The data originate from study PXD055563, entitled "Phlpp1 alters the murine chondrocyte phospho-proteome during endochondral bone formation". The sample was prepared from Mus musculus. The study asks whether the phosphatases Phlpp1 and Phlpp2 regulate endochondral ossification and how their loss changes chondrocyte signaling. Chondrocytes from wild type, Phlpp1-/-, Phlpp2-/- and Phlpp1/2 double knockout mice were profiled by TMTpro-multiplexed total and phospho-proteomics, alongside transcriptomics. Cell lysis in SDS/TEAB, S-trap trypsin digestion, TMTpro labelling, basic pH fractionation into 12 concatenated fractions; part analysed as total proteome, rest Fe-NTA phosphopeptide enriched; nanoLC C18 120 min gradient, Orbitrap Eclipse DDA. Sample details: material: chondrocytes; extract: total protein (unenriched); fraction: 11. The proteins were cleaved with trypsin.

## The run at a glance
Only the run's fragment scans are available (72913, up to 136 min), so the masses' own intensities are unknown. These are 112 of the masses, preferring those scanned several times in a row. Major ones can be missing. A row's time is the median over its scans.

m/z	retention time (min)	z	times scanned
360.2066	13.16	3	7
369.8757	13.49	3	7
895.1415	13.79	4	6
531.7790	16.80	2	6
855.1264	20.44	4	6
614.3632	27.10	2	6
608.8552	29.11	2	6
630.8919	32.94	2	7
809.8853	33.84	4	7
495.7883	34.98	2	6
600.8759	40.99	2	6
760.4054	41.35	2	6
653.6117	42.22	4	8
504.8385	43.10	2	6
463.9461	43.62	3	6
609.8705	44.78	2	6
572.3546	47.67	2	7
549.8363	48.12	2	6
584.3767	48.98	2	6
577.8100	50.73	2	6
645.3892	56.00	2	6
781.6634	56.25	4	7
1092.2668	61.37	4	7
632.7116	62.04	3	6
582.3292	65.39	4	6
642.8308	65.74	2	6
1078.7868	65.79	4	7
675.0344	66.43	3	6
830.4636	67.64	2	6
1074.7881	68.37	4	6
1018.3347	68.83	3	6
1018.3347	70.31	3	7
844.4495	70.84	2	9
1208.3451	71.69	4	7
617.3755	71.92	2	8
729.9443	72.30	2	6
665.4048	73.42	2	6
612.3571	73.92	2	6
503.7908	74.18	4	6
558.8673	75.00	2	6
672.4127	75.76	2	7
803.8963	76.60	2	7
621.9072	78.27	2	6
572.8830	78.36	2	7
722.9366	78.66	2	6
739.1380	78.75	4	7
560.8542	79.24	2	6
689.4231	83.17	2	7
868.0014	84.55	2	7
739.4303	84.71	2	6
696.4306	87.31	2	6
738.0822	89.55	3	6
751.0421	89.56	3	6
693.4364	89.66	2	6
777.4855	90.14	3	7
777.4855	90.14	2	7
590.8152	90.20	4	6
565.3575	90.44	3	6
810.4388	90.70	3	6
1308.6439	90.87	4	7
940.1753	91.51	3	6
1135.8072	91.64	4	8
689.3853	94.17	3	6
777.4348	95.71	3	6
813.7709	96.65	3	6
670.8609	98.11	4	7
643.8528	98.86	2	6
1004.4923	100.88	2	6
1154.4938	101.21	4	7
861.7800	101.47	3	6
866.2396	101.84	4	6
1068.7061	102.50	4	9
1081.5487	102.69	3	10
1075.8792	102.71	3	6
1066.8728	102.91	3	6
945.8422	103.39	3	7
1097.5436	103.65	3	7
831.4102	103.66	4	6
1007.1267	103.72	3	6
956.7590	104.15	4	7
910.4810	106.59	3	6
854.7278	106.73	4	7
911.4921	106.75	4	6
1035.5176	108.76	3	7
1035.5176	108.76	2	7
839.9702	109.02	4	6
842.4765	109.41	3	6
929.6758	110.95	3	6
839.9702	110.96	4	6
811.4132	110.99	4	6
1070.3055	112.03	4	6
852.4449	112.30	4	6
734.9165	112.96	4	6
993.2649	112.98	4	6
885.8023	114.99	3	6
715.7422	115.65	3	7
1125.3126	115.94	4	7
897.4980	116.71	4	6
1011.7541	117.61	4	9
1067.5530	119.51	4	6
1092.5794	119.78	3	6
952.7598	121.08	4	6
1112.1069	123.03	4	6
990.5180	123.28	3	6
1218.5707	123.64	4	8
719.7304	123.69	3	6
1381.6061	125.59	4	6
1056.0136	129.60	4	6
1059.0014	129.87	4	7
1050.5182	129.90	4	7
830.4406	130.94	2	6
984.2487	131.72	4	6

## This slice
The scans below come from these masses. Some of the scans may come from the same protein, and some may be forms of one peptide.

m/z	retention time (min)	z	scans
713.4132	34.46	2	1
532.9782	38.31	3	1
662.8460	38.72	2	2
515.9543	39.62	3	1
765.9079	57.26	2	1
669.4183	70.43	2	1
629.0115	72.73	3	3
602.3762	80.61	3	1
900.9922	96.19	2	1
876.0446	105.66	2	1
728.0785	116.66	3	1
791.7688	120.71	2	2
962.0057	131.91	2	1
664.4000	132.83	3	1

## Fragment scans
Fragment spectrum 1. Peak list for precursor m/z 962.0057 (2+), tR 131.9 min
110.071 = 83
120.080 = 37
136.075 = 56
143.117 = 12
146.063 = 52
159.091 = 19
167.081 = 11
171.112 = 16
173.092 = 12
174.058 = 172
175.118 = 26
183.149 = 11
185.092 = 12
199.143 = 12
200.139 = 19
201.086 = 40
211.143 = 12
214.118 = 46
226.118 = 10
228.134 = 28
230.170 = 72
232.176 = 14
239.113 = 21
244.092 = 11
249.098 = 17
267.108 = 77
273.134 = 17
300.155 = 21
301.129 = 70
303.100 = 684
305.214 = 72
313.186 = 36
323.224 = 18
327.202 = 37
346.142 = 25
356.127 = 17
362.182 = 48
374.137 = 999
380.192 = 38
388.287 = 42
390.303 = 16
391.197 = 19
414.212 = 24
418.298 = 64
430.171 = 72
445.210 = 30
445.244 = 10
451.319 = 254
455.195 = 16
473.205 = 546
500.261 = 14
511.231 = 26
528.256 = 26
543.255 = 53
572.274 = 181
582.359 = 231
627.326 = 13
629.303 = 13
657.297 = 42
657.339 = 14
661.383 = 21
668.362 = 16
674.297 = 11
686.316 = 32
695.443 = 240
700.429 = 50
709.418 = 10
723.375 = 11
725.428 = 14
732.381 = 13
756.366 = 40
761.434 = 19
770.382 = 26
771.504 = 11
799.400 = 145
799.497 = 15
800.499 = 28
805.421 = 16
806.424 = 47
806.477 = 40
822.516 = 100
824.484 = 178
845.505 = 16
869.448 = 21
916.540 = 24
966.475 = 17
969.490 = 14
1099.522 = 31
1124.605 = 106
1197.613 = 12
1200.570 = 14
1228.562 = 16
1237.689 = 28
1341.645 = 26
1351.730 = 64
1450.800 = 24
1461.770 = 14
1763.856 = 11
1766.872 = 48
Labelled peaks: 451.319 is y1 +K(+304.21), 582.359 is y2 +M, 695.443 is y3 +L, 824.484 is y4 +E, 1124.605 is y6 +YH, 1237.689 is y7 +L, 1351.730 is y8 +N, 1450.800 is y9 +V, 174.058 is b1 +(+42.01)-M, 303.100 is b2 +E, 374.137 is b3 +A, 473.205 is b4 +V, 572.274 is b5 +V, 686.316 is b6 +N, 799.400 is b7 +L, 1099.522 is b9 +YH, 1228.562 is b10 +E, 1341.645 is b11 +L, 806.477 is y4-H2O, 356.127 is b3-H2O, 455.195 is b4-H2O, 146.063 is a1, 346.142 is a3, 445.210 is a4, 1200.570 is a10, 143.117 is AV-CO internal, 171.112 is AV internal, 173.092 is EA-CO internal, 199.143 is VV internal, 200.139 is NL-CO internal, 201.086 is EA internal, 214.118 is VN internal, 228.134 is NL internal, 239.113 is HE-CO internal, 249.098 is HE-H2O internal, 267.108 is HE internal, 273.134 is YH-CO internal, 300.155 is EAV internal, 301.129 is YH internal, 313.186 is VVN internal, 327.202 is VNL internal, 362.182 is HEL-H2O internal, 380.192 is HEL internal, 391.197 is NLY internal, 414.212 is LYH internal, 430.171 is YHE internal, 511.231 is HELM internal, 528.256 is NLYH internal, 543.255 is LYHE internal, 110.071 is immonium H, 136.075 is immonium Y, 305.214 is intact tag
Best match: (+42.01)-MEAVVNLYHELMK(+304.21) (99%)
Source protein: Very long chain fatty acid elongase 1 (Elovl1, Q9JLJ5)

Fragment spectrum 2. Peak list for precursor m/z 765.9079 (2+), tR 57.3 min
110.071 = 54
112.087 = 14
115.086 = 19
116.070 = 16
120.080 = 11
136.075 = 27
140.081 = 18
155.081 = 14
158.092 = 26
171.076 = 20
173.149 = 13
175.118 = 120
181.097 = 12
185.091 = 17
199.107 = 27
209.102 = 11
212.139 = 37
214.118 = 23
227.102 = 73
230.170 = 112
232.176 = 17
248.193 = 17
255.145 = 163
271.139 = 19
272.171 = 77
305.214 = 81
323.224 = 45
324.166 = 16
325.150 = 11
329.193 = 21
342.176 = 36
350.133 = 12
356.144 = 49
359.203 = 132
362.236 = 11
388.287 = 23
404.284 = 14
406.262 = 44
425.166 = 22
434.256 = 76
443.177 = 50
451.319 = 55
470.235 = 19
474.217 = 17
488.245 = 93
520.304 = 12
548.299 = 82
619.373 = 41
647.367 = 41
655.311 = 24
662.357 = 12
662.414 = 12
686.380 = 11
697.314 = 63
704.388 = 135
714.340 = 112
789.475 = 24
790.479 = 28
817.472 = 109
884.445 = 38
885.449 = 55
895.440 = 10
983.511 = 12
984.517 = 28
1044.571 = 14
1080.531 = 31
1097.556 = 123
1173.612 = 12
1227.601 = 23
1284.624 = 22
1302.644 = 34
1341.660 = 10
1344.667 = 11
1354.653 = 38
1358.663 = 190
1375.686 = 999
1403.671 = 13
Labelled peaks: 175.118 is y1 +R, 272.171 is y2 +P, 359.203 is y3 +S, 488.245 is y4 +E, 714.340 is y6 +PE, 884.445 is y8 +GL, 983.511 is y9 +V, 1097.556 is y10 +N, 434.256 is b1 +(+304.21)-E, 548.299 is b2 +N, 647.367 is b3 +V, 704.388 is b4 +G, 817.472 is b5 +L, 158.092 is y1-NH3, 255.145 is y2-NH3, 342.176 is y3-NH3, 470.235 is y4-H2O, 697.314 is y6-NH3, 1080.531 is y10-NH3, 686.380 is b4-H2O, 406.262 is a1, 520.304 is a2, 619.373 is a3, 789.475 is a5, 271.139 is NVG internal, 356.144 is PEE internal, 443.177 is PEES internal, 112.087 is immonium R-NH3, 305.214 is intact tag
Best match: (+304.21)-ENVGLPEESPR (99%)
Source protein: Protein ELYS (Ahctf1, Q8CJF7)

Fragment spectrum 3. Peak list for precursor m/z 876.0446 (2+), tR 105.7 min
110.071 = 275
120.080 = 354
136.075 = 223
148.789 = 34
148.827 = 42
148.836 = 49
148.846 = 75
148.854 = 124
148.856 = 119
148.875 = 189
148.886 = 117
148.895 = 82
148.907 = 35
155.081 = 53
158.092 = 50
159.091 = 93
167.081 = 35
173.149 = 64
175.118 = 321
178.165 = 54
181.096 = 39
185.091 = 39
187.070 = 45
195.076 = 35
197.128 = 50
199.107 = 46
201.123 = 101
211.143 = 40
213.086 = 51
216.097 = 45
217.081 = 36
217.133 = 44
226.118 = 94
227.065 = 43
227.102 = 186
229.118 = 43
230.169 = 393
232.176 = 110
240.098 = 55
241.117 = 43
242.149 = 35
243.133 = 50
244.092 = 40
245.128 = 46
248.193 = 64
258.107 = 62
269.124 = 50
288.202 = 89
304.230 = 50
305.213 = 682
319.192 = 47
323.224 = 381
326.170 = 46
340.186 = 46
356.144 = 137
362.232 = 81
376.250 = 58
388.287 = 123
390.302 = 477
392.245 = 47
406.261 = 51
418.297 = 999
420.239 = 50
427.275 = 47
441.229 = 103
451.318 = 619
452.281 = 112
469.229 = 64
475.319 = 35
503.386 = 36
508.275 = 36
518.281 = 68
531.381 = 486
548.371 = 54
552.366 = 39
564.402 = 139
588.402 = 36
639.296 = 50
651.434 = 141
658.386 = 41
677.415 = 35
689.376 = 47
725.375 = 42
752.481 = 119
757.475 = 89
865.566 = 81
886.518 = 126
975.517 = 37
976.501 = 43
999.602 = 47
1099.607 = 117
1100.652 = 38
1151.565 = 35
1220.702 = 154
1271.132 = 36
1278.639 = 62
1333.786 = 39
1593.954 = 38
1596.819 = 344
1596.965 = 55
Labelled peaks: 451.318 is y1 +K(+304.21), 564.402 is y2 +L, 651.434 is y3 +S, 752.481 is y4 +T, 865.566 is y5 +I, 1220.702 is y8 +PEE, 1333.786 is y9 +L, 418.297 is b1 +(+304.21)-I, 531.381 is b2 +L, 757.475 is b4 +PE, 886.518 is b5 +E, 999.602 is b6 +I, 1100.652 is b7 +T, 658.386 is y9-H2O++, 390.302 is a1, 503.386 is a2, 340.186 is LPE internal, 356.144 is PEE internal, 469.229 is LPEE internal, 305.213 is intact tag
Best match: (+304.21)-ILPEEITSLK(+304.21) (99%)
Source protein: Leucine-rich repeat-containing protein 40 (Lrrc40, Q9CRC8)

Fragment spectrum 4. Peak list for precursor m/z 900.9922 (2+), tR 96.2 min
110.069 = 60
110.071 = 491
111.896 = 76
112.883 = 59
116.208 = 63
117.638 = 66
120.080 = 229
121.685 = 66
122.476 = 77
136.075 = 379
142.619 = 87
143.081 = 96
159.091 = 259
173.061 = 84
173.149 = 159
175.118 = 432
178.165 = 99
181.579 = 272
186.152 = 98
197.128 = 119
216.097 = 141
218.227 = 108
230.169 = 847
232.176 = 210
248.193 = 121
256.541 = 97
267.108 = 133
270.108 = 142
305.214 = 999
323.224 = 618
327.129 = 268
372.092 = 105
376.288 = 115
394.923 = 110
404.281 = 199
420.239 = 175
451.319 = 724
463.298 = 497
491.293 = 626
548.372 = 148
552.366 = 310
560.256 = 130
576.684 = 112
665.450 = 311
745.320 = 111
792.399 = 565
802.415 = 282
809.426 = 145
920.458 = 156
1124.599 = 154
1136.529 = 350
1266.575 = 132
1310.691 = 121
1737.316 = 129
Labelled peaks: 451.319 is y1 +K(+304.21), 552.366 is y2 +T, 665.450 is y3 +L, 1124.599 is y7, 1310.691 is y8 +W, 491.293 is b1 +(+304.21)-W, 792.399 is b3 +WD, 920.458 is b4 +Q, 1136.529 is b6 +TD, 463.298 is a1, 159.091 is immonium W, 305.214 is intact tag
Best match: (+304.21)-WWDQTDLTK(+304.21) (99%)
Source protein: Leucine-rich repeat-containing protein 40 (Lrrc40, Q9CRC8)

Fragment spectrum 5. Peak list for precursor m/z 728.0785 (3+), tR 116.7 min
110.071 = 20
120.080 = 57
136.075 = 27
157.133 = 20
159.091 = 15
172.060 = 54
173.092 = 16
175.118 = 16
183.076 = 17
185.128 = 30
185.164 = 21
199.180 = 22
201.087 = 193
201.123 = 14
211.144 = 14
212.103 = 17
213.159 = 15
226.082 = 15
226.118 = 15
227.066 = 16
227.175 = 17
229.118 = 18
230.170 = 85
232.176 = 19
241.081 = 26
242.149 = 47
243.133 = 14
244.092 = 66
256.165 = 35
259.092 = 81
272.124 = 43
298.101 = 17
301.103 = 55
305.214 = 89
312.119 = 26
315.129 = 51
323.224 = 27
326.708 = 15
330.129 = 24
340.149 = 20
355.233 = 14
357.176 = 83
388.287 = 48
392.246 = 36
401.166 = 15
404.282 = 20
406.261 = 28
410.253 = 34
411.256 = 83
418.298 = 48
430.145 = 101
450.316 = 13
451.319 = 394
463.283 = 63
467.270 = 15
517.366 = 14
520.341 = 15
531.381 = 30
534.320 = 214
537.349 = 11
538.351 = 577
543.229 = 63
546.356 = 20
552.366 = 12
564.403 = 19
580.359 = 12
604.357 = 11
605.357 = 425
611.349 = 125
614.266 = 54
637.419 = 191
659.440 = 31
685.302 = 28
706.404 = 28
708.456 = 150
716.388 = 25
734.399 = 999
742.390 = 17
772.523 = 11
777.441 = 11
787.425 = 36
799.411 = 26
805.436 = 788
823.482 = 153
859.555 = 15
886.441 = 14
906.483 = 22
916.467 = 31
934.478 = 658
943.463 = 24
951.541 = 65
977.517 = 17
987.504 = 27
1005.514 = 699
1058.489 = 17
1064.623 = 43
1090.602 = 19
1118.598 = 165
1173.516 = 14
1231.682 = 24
Labelled peaks: 451.319 is y1 +K(+304.21), 538.351 is y2 +S, 637.419 is y3 +V, 708.456 is y4 +A, 823.482 is y5 +D, 951.541 is y6 +Q, 1064.623 is y7 +L, 392.246 is b1 +(+304.21)-S, 463.283 is b2 +A, 534.320 is b3 +A, 605.357 is b4 +A, 734.399 is b5 +E, 805.436 is b6 +A, 934.478 is b7 +E, 1005.514 is b8 +A, 1118.598 is b9 +I, 1231.682 is b10 +L, 520.341 is y2-H2O, 467.270 is y6-H2O++, 716.388 is b5-H2O, 787.425 is b6-H2O, 916.467 is b7-H2O, 987.504 is b8-H2O, 706.404 is a5, 777.441 is a6, 906.483 is a7, 977.517 is a8, 1090.602 is a9, 157.133 is AI-CO internal, 173.092 is AE-CO internal, 183.076 is AE-H2O internal, 185.128 is AI internal, 199.180 is IL-CO internal, 201.087 is AE internal, 227.175 is IL internal, 242.149 is LQ internal, 244.092 is QD internal, 272.124 is AAE internal, 312.119 is EAE-H2O internal, 315.129 is QDA internal, 330.129 is EAE internal, 355.233 is ILQ internal, 357.176 is LQD internal, 401.166 is AEAE internal, 305.214 is intact tag
Best match: (+304.21)-SAAAEAEAILQDAVSK(+304.21) (99%)
Source protein: Huntingtin-interacting protein 1-related protein (Hip1r, Q9JKY5)

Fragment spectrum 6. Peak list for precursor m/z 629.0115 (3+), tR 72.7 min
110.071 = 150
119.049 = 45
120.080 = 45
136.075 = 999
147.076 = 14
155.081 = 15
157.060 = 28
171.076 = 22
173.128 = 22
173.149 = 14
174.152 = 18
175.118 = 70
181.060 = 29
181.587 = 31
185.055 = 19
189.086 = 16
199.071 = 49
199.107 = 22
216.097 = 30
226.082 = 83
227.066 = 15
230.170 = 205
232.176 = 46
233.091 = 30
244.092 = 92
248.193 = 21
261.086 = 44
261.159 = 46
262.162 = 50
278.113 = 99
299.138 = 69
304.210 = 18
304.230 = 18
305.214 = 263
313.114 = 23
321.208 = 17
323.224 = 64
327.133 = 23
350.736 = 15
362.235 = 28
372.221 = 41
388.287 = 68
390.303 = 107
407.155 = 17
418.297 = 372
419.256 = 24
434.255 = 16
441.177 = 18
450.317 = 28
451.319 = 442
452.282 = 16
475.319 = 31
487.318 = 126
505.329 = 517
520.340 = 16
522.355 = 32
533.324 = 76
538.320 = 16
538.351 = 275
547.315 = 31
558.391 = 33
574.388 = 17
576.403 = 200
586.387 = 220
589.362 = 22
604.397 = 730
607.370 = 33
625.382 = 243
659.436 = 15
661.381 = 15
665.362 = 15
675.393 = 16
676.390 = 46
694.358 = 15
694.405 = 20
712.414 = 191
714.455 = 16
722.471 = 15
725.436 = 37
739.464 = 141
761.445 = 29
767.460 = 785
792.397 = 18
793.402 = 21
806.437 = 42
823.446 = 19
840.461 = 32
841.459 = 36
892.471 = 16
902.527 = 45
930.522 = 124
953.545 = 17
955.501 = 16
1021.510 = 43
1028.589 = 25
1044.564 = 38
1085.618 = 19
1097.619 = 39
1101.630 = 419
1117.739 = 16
Labelled peaks: 451.319 is y1 +K(+304.21), 538.351 is y2 +S, 625.382 is y3 +S, 712.414 is y4 +S, 841.459 is y5 +E, 955.501 is y6 +N, 418.297 is b1 +(+304.21)-I, 505.329 is b2 +S, 604.397 is b3 +V, 767.460 is b4 +Y, 930.522 is b5 +Y, 1044.564 is b6 +N, 520.340 is y2-H2O, 607.370 is y3-H2O, 694.405 is y4-H2O, 823.446 is y5-H2O, 487.318 is b2-H2O, 586.387 is b3-H2O, 390.303 is a1, 576.403 is a3, 739.464 is a4, 902.527 is a5, 216.097 is NE-CO internal, 226.082 is NE-H2O internal, 244.092 is NE internal, 278.113 is YN internal, 299.138 is YY-CO internal, 327.133 is YY internal, 407.155 is YNE internal, 441.177 is YYN internal, 136.075 is immonium Y, 305.214 is intact tag
Best match: (+304.21)-ISVYYNESSSK(+304.21) (99%)
Source protein: Tubulin beta-6 chain (Tubb6, Q922F4)

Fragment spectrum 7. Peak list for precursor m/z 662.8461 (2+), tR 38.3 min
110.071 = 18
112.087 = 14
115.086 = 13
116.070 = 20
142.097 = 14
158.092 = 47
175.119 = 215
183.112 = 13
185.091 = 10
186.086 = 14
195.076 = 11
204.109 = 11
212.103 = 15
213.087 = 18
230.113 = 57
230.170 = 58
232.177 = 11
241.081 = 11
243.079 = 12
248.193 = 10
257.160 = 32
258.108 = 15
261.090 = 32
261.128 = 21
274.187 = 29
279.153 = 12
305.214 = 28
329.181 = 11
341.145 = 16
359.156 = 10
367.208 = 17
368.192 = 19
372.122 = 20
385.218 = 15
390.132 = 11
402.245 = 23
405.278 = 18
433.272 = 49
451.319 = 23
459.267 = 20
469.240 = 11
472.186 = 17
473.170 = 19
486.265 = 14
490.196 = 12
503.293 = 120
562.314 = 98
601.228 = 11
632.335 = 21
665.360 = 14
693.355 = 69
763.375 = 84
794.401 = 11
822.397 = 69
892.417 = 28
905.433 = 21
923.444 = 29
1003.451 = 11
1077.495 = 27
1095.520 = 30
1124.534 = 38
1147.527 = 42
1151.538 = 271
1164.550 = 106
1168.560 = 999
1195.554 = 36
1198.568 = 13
Labelled peaks: 175.119 is y1 +R, 274.187 is y2 +V, 402.245 is y3 +Q, 503.293 is y4 +T, 632.335 is y5 +E, 763.375 is y6 +M, 892.417 is y7 +E, 433.272 is b1 +(+304.21)-Q, 562.314 is b2 +E, 693.355 is b3 +M, 822.397 is b4 +E, 923.444 is b5 +T, 158.092 is y1-NH3, 257.160 is y2-NH3, 385.218 is y3-NH3, 486.265 is y4-NH3, 905.433 is b5-H2O, 405.278 is a1, 665.360 is a3, 794.401 is a4, 329.181 is TQV internal, 341.145 is ETQ-H2O internal, 359.156 is ETQ internal, 372.122 is EME-H2O internal, 390.132 is EME internal, 490.196 is METQ internal, 112.087 is immonium R-NH3, 305.214 is intact tag
Best match: (+304.21)-QEMETQVR (99%)
Source protein: Huntingtin-interacting protein 1-related protein (Hip1r, Q9JKY5)

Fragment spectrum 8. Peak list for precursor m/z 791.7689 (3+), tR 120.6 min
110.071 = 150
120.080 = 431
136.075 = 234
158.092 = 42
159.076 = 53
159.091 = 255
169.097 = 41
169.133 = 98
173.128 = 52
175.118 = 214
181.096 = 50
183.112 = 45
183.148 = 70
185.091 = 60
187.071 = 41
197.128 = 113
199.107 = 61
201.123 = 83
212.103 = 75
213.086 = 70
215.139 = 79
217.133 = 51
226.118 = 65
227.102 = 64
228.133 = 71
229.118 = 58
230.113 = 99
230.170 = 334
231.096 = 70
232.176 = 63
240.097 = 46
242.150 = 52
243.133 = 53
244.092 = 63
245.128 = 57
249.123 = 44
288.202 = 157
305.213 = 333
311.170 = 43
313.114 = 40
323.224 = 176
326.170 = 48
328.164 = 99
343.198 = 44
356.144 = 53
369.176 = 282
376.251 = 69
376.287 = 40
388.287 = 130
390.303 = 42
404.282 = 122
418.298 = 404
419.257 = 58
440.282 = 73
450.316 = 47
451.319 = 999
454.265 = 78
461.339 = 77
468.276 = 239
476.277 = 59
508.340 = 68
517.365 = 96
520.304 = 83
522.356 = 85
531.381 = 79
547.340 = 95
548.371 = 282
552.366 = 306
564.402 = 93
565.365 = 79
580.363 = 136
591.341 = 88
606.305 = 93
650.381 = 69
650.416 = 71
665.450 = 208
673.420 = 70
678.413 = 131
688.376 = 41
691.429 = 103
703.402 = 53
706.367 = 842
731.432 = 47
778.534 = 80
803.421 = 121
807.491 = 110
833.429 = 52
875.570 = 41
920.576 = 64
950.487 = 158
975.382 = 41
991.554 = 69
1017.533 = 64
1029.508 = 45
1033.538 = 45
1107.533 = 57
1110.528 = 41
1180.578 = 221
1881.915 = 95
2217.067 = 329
Labelled peaks: 451.319 is y1 +K(+304.21), 552.366 is y2 +T, 665.450 is y3 +I, 778.534 is y4 +I, 419.257 is b1 +(+304.21)-N, 520.304 is b2 +T, 591.341 is b3 +A, 706.367 is b4 +D, 803.421 is b5 +P, 950.487 is b6 +F, 1180.578 is b8 +TE, 703.402 is y9-H2O++, 343.198 is TQI internal, 120.080 is immonium F, 159.091 is immonium W, 305.213 is intact tag
Best match: (+304.21)-NTADPFTEWTQIITK(+304.21) (99%)
Source protein: Mediator of RNA polymerase II transcription subunit 12 (Med12, A2AGH6)

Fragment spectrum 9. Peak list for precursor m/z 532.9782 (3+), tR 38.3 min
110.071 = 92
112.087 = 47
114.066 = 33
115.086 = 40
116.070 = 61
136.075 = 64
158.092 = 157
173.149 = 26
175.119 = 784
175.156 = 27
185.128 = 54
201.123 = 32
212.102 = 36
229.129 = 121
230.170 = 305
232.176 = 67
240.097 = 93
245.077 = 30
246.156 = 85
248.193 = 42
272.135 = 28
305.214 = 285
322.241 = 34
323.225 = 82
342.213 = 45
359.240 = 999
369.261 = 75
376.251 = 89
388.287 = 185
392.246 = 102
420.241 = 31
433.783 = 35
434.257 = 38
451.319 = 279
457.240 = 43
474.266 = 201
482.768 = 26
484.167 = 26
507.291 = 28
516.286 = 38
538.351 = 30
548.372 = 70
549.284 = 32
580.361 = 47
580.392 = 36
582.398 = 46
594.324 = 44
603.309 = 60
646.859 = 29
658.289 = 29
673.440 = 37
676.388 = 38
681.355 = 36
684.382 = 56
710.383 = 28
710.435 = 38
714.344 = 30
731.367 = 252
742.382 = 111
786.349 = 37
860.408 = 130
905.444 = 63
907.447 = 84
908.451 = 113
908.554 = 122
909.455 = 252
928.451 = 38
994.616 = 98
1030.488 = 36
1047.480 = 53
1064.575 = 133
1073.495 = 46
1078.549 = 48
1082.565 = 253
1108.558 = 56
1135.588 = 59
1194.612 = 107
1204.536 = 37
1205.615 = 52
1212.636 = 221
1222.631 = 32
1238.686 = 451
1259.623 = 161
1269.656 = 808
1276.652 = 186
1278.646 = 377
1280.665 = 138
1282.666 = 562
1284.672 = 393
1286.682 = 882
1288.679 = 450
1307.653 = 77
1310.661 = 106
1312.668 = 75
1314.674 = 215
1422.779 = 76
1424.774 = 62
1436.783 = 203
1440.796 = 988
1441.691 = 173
Labelled peaks: 175.119 is y1 +R, 246.156 is y2 +A, 359.240 is y3 +L, 474.266 is y4 +D, 603.309 is y5 +E, 731.367 is y6 +Q, 860.408 is y7 +E, 369.261 is b1++ +(+304.21)-K(+304.21), 433.783 is b2++ +E, 994.616 is b3 +Q, 1238.686 is b5 +ED, 676.388 is b6++ +L, 158.092 is y1-NH3, 229.129 is y2-NH3, 342.213 is y3-NH3, 457.240 is y4-NH3, 714.344 is y6-NH3, 112.087 is immonium R-NH3, 305.214 is intact tag
Best match: (+304.21)-K(+304.21)EQEDLAR (99%)
Source protein: ADP-ribosylation factor GTPase-activating protein 3 (Arfgap3, A0A0R4J0T8)

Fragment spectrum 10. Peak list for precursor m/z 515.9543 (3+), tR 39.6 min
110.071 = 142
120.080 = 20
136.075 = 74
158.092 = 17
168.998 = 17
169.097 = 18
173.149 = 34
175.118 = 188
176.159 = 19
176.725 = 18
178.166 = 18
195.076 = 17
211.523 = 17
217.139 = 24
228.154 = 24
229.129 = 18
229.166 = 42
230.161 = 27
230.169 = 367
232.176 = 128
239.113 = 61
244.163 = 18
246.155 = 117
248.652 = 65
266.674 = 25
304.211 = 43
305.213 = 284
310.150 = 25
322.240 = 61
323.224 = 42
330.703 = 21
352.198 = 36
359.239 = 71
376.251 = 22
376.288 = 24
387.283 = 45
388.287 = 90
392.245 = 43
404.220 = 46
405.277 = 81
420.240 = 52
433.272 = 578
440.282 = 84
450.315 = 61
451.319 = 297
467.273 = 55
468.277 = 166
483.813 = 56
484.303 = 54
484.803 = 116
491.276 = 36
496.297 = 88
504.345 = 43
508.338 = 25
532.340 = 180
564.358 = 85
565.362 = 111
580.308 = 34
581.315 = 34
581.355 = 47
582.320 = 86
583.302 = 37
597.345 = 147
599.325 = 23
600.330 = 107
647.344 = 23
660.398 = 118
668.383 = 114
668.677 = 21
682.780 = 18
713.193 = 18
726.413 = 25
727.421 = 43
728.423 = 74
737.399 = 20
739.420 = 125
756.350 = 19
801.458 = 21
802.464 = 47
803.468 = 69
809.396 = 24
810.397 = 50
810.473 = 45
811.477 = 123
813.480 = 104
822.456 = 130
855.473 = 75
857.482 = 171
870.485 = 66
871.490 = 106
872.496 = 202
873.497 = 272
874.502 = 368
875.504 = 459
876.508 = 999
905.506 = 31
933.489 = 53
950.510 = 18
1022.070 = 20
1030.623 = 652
Labelled peaks: 175.118 is y1 +R, 246.155 is y2 +A, 359.239 is y3 +I, 496.297 is y4 +H, 248.652 is y4++, 597.345 is y5 +T, 668.383 is y6 +A, 739.420 is y7 +A, 433.272 is b1 +(+304.21)-Q, 532.340 is b2 +V, 660.398 is b3 +Q, 158.092 is y1-NH3, 229.129 is y2-NH3, 822.456 is y8-CH4SO, 950.510 is y9-CH4SO, 405.277 is a1, 504.345 is a2, 310.150 is ATH internal, 352.198 is THI internal, 110.071 is immonium H, 305.213 is intact tag
Best match: (+304.21)-QVQM(+15.99)AATHIAR (99%)
Source protein: Transcription initiation factor IIB (Gtf2b, P62915)

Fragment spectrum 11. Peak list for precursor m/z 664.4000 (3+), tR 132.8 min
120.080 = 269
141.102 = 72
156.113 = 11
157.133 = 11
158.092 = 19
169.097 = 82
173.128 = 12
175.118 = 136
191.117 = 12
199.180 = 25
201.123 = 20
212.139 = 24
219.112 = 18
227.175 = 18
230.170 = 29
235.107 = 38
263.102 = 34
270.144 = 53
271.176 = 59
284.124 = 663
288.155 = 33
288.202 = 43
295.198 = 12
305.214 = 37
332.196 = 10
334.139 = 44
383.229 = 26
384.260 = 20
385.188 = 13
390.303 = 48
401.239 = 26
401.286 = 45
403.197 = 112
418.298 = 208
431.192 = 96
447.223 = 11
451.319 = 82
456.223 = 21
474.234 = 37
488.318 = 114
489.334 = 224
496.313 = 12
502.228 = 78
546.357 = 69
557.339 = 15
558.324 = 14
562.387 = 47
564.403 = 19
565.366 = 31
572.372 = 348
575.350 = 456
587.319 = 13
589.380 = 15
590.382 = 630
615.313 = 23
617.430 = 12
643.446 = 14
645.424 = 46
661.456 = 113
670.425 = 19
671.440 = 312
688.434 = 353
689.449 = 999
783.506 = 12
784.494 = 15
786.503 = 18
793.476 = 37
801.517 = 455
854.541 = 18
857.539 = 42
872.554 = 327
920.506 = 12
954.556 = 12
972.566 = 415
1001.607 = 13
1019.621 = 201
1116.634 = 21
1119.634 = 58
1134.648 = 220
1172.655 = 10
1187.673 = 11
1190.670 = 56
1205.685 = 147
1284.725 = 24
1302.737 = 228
Labelled peaks: 175.118 is y1 +R, 288.202 is y2 +L, 401.286 is y3 +L, 488.318 is y4 +S, 575.350 is y5 +S, 688.434 is y6 +L, 801.517 is y7 +L, 872.554 is y8 +A, 1019.621 is y9 +F, 1134.648 is y10 +D, 1205.685 is y11 +A, 1302.737 is y12 +P, 418.298 is b1 +(+304.21)-L, 489.334 is b2 +A, 590.382 is b3 +T, 689.449 is b4 +V, 786.503 is b5 +P, 857.539 is b6 +A, 972.566 is b7 +D, 1119.634 is b8 +F, 1190.670 is b9 +A, 158.092 is y1-NH3, 271.176 is y2-NH3, 384.260 is y3-NH3, 557.339 is y5-H2O, 558.324 is y5-NH3, 670.425 is y6-H2O, 783.506 is y7-H2O, 784.494 is y7-NH3, 854.541 is y8-H2O, 1001.607 is y9-H2O, 1116.634 is y10-H2O, 1187.673 is y11-H2O, 1284.725 is y12-H2O, 572.372 is b3-H2O, 671.440 is b4-H2O, 954.556 is b7-H2O, 1172.655 is b9-H2O, 390.303 is a1, 562.387 is a3, 661.456 is a4, 141.102 is PA-CO internal, 169.097 is PA internal, 173.128 is TV-CO internal, 191.117 is FA-CO internal, 199.180 is LL-CO internal, 201.123 is TV internal, 219.112 is FA internal, 227.175 is LL internal, 235.107 is DF-CO internal, 263.102 is DF internal, 270.144 is LSS-H2O internal, 284.124 is PAD internal, 288.155 is LSS internal, 332.196 is FAL internal, 334.139 is ADF internal, 401.239 is LLSS internal, 431.192 is PADF internal, 447.223 is DFAL internal, 502.228 is PADFA internal, 615.313 is PADFAL internal, 120.080 is immonium F, 305.214 is intact tag
Best match: (+304.21)-LATVPADFALLSSLLR (99%)
Source protein: Leucine-rich repeat-containing protein 40 (Lrrc40, Q9CRC8)

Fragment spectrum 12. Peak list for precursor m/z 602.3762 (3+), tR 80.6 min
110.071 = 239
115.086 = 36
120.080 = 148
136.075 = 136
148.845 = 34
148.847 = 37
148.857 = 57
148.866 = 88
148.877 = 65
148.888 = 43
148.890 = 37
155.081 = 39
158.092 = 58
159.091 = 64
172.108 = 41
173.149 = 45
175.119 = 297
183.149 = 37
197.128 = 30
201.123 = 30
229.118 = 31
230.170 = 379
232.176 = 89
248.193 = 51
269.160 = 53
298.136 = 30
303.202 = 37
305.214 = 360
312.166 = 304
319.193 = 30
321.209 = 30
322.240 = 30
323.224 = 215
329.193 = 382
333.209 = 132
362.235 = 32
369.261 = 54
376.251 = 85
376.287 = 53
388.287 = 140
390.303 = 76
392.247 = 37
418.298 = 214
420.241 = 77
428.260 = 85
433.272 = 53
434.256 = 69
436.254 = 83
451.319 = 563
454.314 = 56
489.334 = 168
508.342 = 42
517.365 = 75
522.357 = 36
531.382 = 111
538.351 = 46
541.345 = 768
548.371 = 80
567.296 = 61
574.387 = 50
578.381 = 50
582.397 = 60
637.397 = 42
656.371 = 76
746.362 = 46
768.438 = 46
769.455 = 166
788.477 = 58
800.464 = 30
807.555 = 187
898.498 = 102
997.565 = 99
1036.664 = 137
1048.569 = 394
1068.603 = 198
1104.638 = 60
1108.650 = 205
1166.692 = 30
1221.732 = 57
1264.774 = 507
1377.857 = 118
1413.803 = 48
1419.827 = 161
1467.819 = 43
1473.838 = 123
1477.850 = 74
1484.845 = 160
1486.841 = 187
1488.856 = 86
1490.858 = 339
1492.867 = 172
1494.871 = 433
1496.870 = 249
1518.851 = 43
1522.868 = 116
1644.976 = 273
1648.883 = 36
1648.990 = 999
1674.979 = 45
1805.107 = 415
Labelled peaks: 175.119 is y1 +R, 329.193 is y3 +PG, 428.260 is y4 +V, 541.345 is y5 +L, 656.371 is y6 +D, 769.455 is y7 +L, 898.498 is y8 +E, 997.565 is y9 +V, 1068.603 is y10 +A, 369.261 is b1++ +(+304.21)-K(+304.21), 454.314 is b3++ +AV, 1036.664 is b4 +E, 1264.774 is b6 +LD, 1377.857 is b7 +L, 158.092 is y1-NH3, 312.166 is y3-NH3, 1805.107 is precursor, 305.214 is intact tag
Best match: (+304.21)-K(+304.21)AVELDLVPGR (99%)
Source protein: Transcription initiation factor IIB (Gtf2b, P62915)

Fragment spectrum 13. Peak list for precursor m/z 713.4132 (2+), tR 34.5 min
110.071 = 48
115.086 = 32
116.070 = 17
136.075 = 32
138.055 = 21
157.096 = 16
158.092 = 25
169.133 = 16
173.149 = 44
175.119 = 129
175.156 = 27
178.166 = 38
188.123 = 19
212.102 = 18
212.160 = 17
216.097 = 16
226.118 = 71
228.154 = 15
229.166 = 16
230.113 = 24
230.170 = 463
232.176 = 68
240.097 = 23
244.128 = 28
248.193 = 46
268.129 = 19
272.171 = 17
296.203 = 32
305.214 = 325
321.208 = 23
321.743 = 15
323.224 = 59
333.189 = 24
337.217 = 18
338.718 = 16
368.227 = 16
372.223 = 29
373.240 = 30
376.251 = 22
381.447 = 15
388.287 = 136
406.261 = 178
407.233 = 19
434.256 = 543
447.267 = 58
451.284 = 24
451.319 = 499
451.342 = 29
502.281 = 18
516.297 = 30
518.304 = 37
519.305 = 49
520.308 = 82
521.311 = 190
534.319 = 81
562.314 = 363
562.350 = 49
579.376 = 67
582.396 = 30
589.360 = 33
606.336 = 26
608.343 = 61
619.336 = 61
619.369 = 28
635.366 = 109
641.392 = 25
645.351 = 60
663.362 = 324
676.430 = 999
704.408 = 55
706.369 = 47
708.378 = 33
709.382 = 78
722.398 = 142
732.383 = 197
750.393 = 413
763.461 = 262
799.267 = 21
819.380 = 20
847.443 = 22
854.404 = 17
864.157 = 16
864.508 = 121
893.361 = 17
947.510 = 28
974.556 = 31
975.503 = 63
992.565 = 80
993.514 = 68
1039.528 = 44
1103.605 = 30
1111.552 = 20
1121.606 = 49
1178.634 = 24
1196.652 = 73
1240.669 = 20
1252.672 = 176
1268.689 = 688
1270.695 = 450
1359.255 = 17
Labelled peaks: 451.319 is y1 +K(+304.21), 579.376 is y2 +Q, 676.430 is y3 +P, 763.461 is y4 +S, 864.508 is y5 +T, 992.565 is y6 +Q, 434.256 is b1 +(+304.21)-E, 562.314 is b2 +Q, 663.362 is b3 +T, 750.393 is b4 +S, 847.443 is b5 +P, 975.503 is b6 +Q, 562.350 is y2-NH3, 974.556 is y6-H2O, 645.351 is b3-H2O, 732.383 is b4-H2O, 406.261 is a1, 534.319 is a2, 635.366 is a3, 722.398 is a4, 947.510 is a6, 704.408 is precursor-H2O++, 212.102 is QT-H2O internal, 226.118 is PQ internal, 230.113 is QT internal, 305.214 is intact tag
Best match: (+304.21)-EQTSPQK(+304.21) (99%)
Source protein: Protein ELYS (Ahctf1, Q8CJF7)

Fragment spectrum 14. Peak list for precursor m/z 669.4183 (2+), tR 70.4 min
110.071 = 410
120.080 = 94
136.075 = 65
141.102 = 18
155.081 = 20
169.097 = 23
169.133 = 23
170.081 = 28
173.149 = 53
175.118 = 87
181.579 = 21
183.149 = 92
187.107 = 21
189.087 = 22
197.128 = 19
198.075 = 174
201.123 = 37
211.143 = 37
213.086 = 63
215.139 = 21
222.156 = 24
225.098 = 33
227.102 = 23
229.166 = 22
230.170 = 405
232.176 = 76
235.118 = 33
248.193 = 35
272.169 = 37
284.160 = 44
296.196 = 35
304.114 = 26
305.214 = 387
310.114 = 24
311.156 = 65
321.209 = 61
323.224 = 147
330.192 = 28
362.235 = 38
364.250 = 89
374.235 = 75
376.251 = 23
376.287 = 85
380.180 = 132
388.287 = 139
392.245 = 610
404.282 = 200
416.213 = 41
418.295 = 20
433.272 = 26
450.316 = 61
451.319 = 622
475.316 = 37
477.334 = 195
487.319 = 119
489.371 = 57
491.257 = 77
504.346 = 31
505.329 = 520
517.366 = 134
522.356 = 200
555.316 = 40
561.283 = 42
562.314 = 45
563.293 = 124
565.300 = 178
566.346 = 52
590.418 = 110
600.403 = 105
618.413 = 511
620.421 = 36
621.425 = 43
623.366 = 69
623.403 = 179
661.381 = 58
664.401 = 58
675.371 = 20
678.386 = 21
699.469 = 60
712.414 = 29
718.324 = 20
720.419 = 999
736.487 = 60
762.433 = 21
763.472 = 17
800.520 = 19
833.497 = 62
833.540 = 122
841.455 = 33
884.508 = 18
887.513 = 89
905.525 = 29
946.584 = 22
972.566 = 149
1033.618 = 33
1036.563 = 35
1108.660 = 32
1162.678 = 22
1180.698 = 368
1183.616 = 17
Labelled peaks: 451.319 is y1 +K(+304.21), 566.346 is y2 +D, 623.366 is y3 +G, 720.419 is y4 +P, 833.497 is y5 +L, 946.584 is y6 +I, 392.245 is b1 +(+304.21)-S, 505.329 is b2 +I, 618.413 is b3 +L, 887.513 is b6 +PGD, 487.319 is b2-H2O, 600.403 is b3-H2O, 364.250 is a1, 477.334 is a2, 590.418 is a3, 155.081 is PG internal, 183.149 is LP-CO internal, 211.143 is LP internal, 305.214 is intact tag
Best match: (+304.21)-SILPGDK(+304.21) (98%)
Source protein: Serine/threonine-protein kinase PAK 1 (Pak1, O88643)
Likely also present: (+304.21)-VIM(+15.99)VTGDHPITAK(+304.21), charge 3, m/z 669.39; its peaks: 517.366 is b2, 522.356 is y2, 623.403 is y3, 664.401 is b3, 736.487 is y4, 763.472 is b4, 833.540 is y5, 1036.563 is b7

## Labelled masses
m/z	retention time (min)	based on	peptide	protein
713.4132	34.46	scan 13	(+304.21)-EQTSPQK(+304.21)	Ahctf1
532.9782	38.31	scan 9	(+304.21)-K(+304.21)EQEDLAR	Arfgap3
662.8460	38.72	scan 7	(+304.21)-QEMETQVR	Hip1r
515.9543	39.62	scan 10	(+304.21)-QVQM(+15.99)AATHIAR	Gtf2b
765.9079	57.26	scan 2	(+304.21)-ENVGLPEESPR	Ahctf1
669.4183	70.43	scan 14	(+304.21)-SILPGDK(+304.21)	Pak1
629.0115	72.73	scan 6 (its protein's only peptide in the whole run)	(+304.21)-ISVYYNESSSK(+304.21)	Tubb6 (rests on one peptide)
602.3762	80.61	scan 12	(+304.21)-K(+304.21)AVELDLVPGR	Gtf2b
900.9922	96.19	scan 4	(+304.21)-WWDQTDLTK(+304.21)	Lrrc40
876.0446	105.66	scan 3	(+304.21)-ILPEEITSLK(+304.21)	Lrrc40
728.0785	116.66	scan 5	(+304.21)-SAAAEAEAILQDAVSK(+304.21)	Hip1r
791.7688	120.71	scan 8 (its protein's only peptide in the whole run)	(+304.21)-NTADPFTEWTQIITK(+304.21)	Med12 (rests on one peptide)
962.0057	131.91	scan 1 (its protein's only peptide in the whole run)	(+42.01)-MEAVVNLYHELMK(+304.21)	Elovl1 (rests on one peptide)
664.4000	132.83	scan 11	(+304.21)-LATVPADFALLSSLLR	Lrrc40

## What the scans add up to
- Scans 2 and 13: 2 peptides of Protein ELYS (Ahctf1, Q8CJF7). These scans cover residues 1499-1509 and 1977-1983 of its 2243 residues.
- Scans 3, 4 and 11: 3 peptides of Leucine-rich repeat-containing protein 40 (Lrrc40, Q9CRC8). These scans cover residues 78-86, 142-151 and 186-201 of its 602 residues.
- Scans 5 and 7: 2 peptides of Huntingtin-interacting protein 1-related protein (Hip1r, Q9JKY5). These scans cover residues 626-641 and 979-986 of its 1068 residues.
- Scans 10 and 12: 2 peptides of Transcription initiation factor IIB (Gtf2b, P62915). These scans cover residues 227-248 of its 316 residues.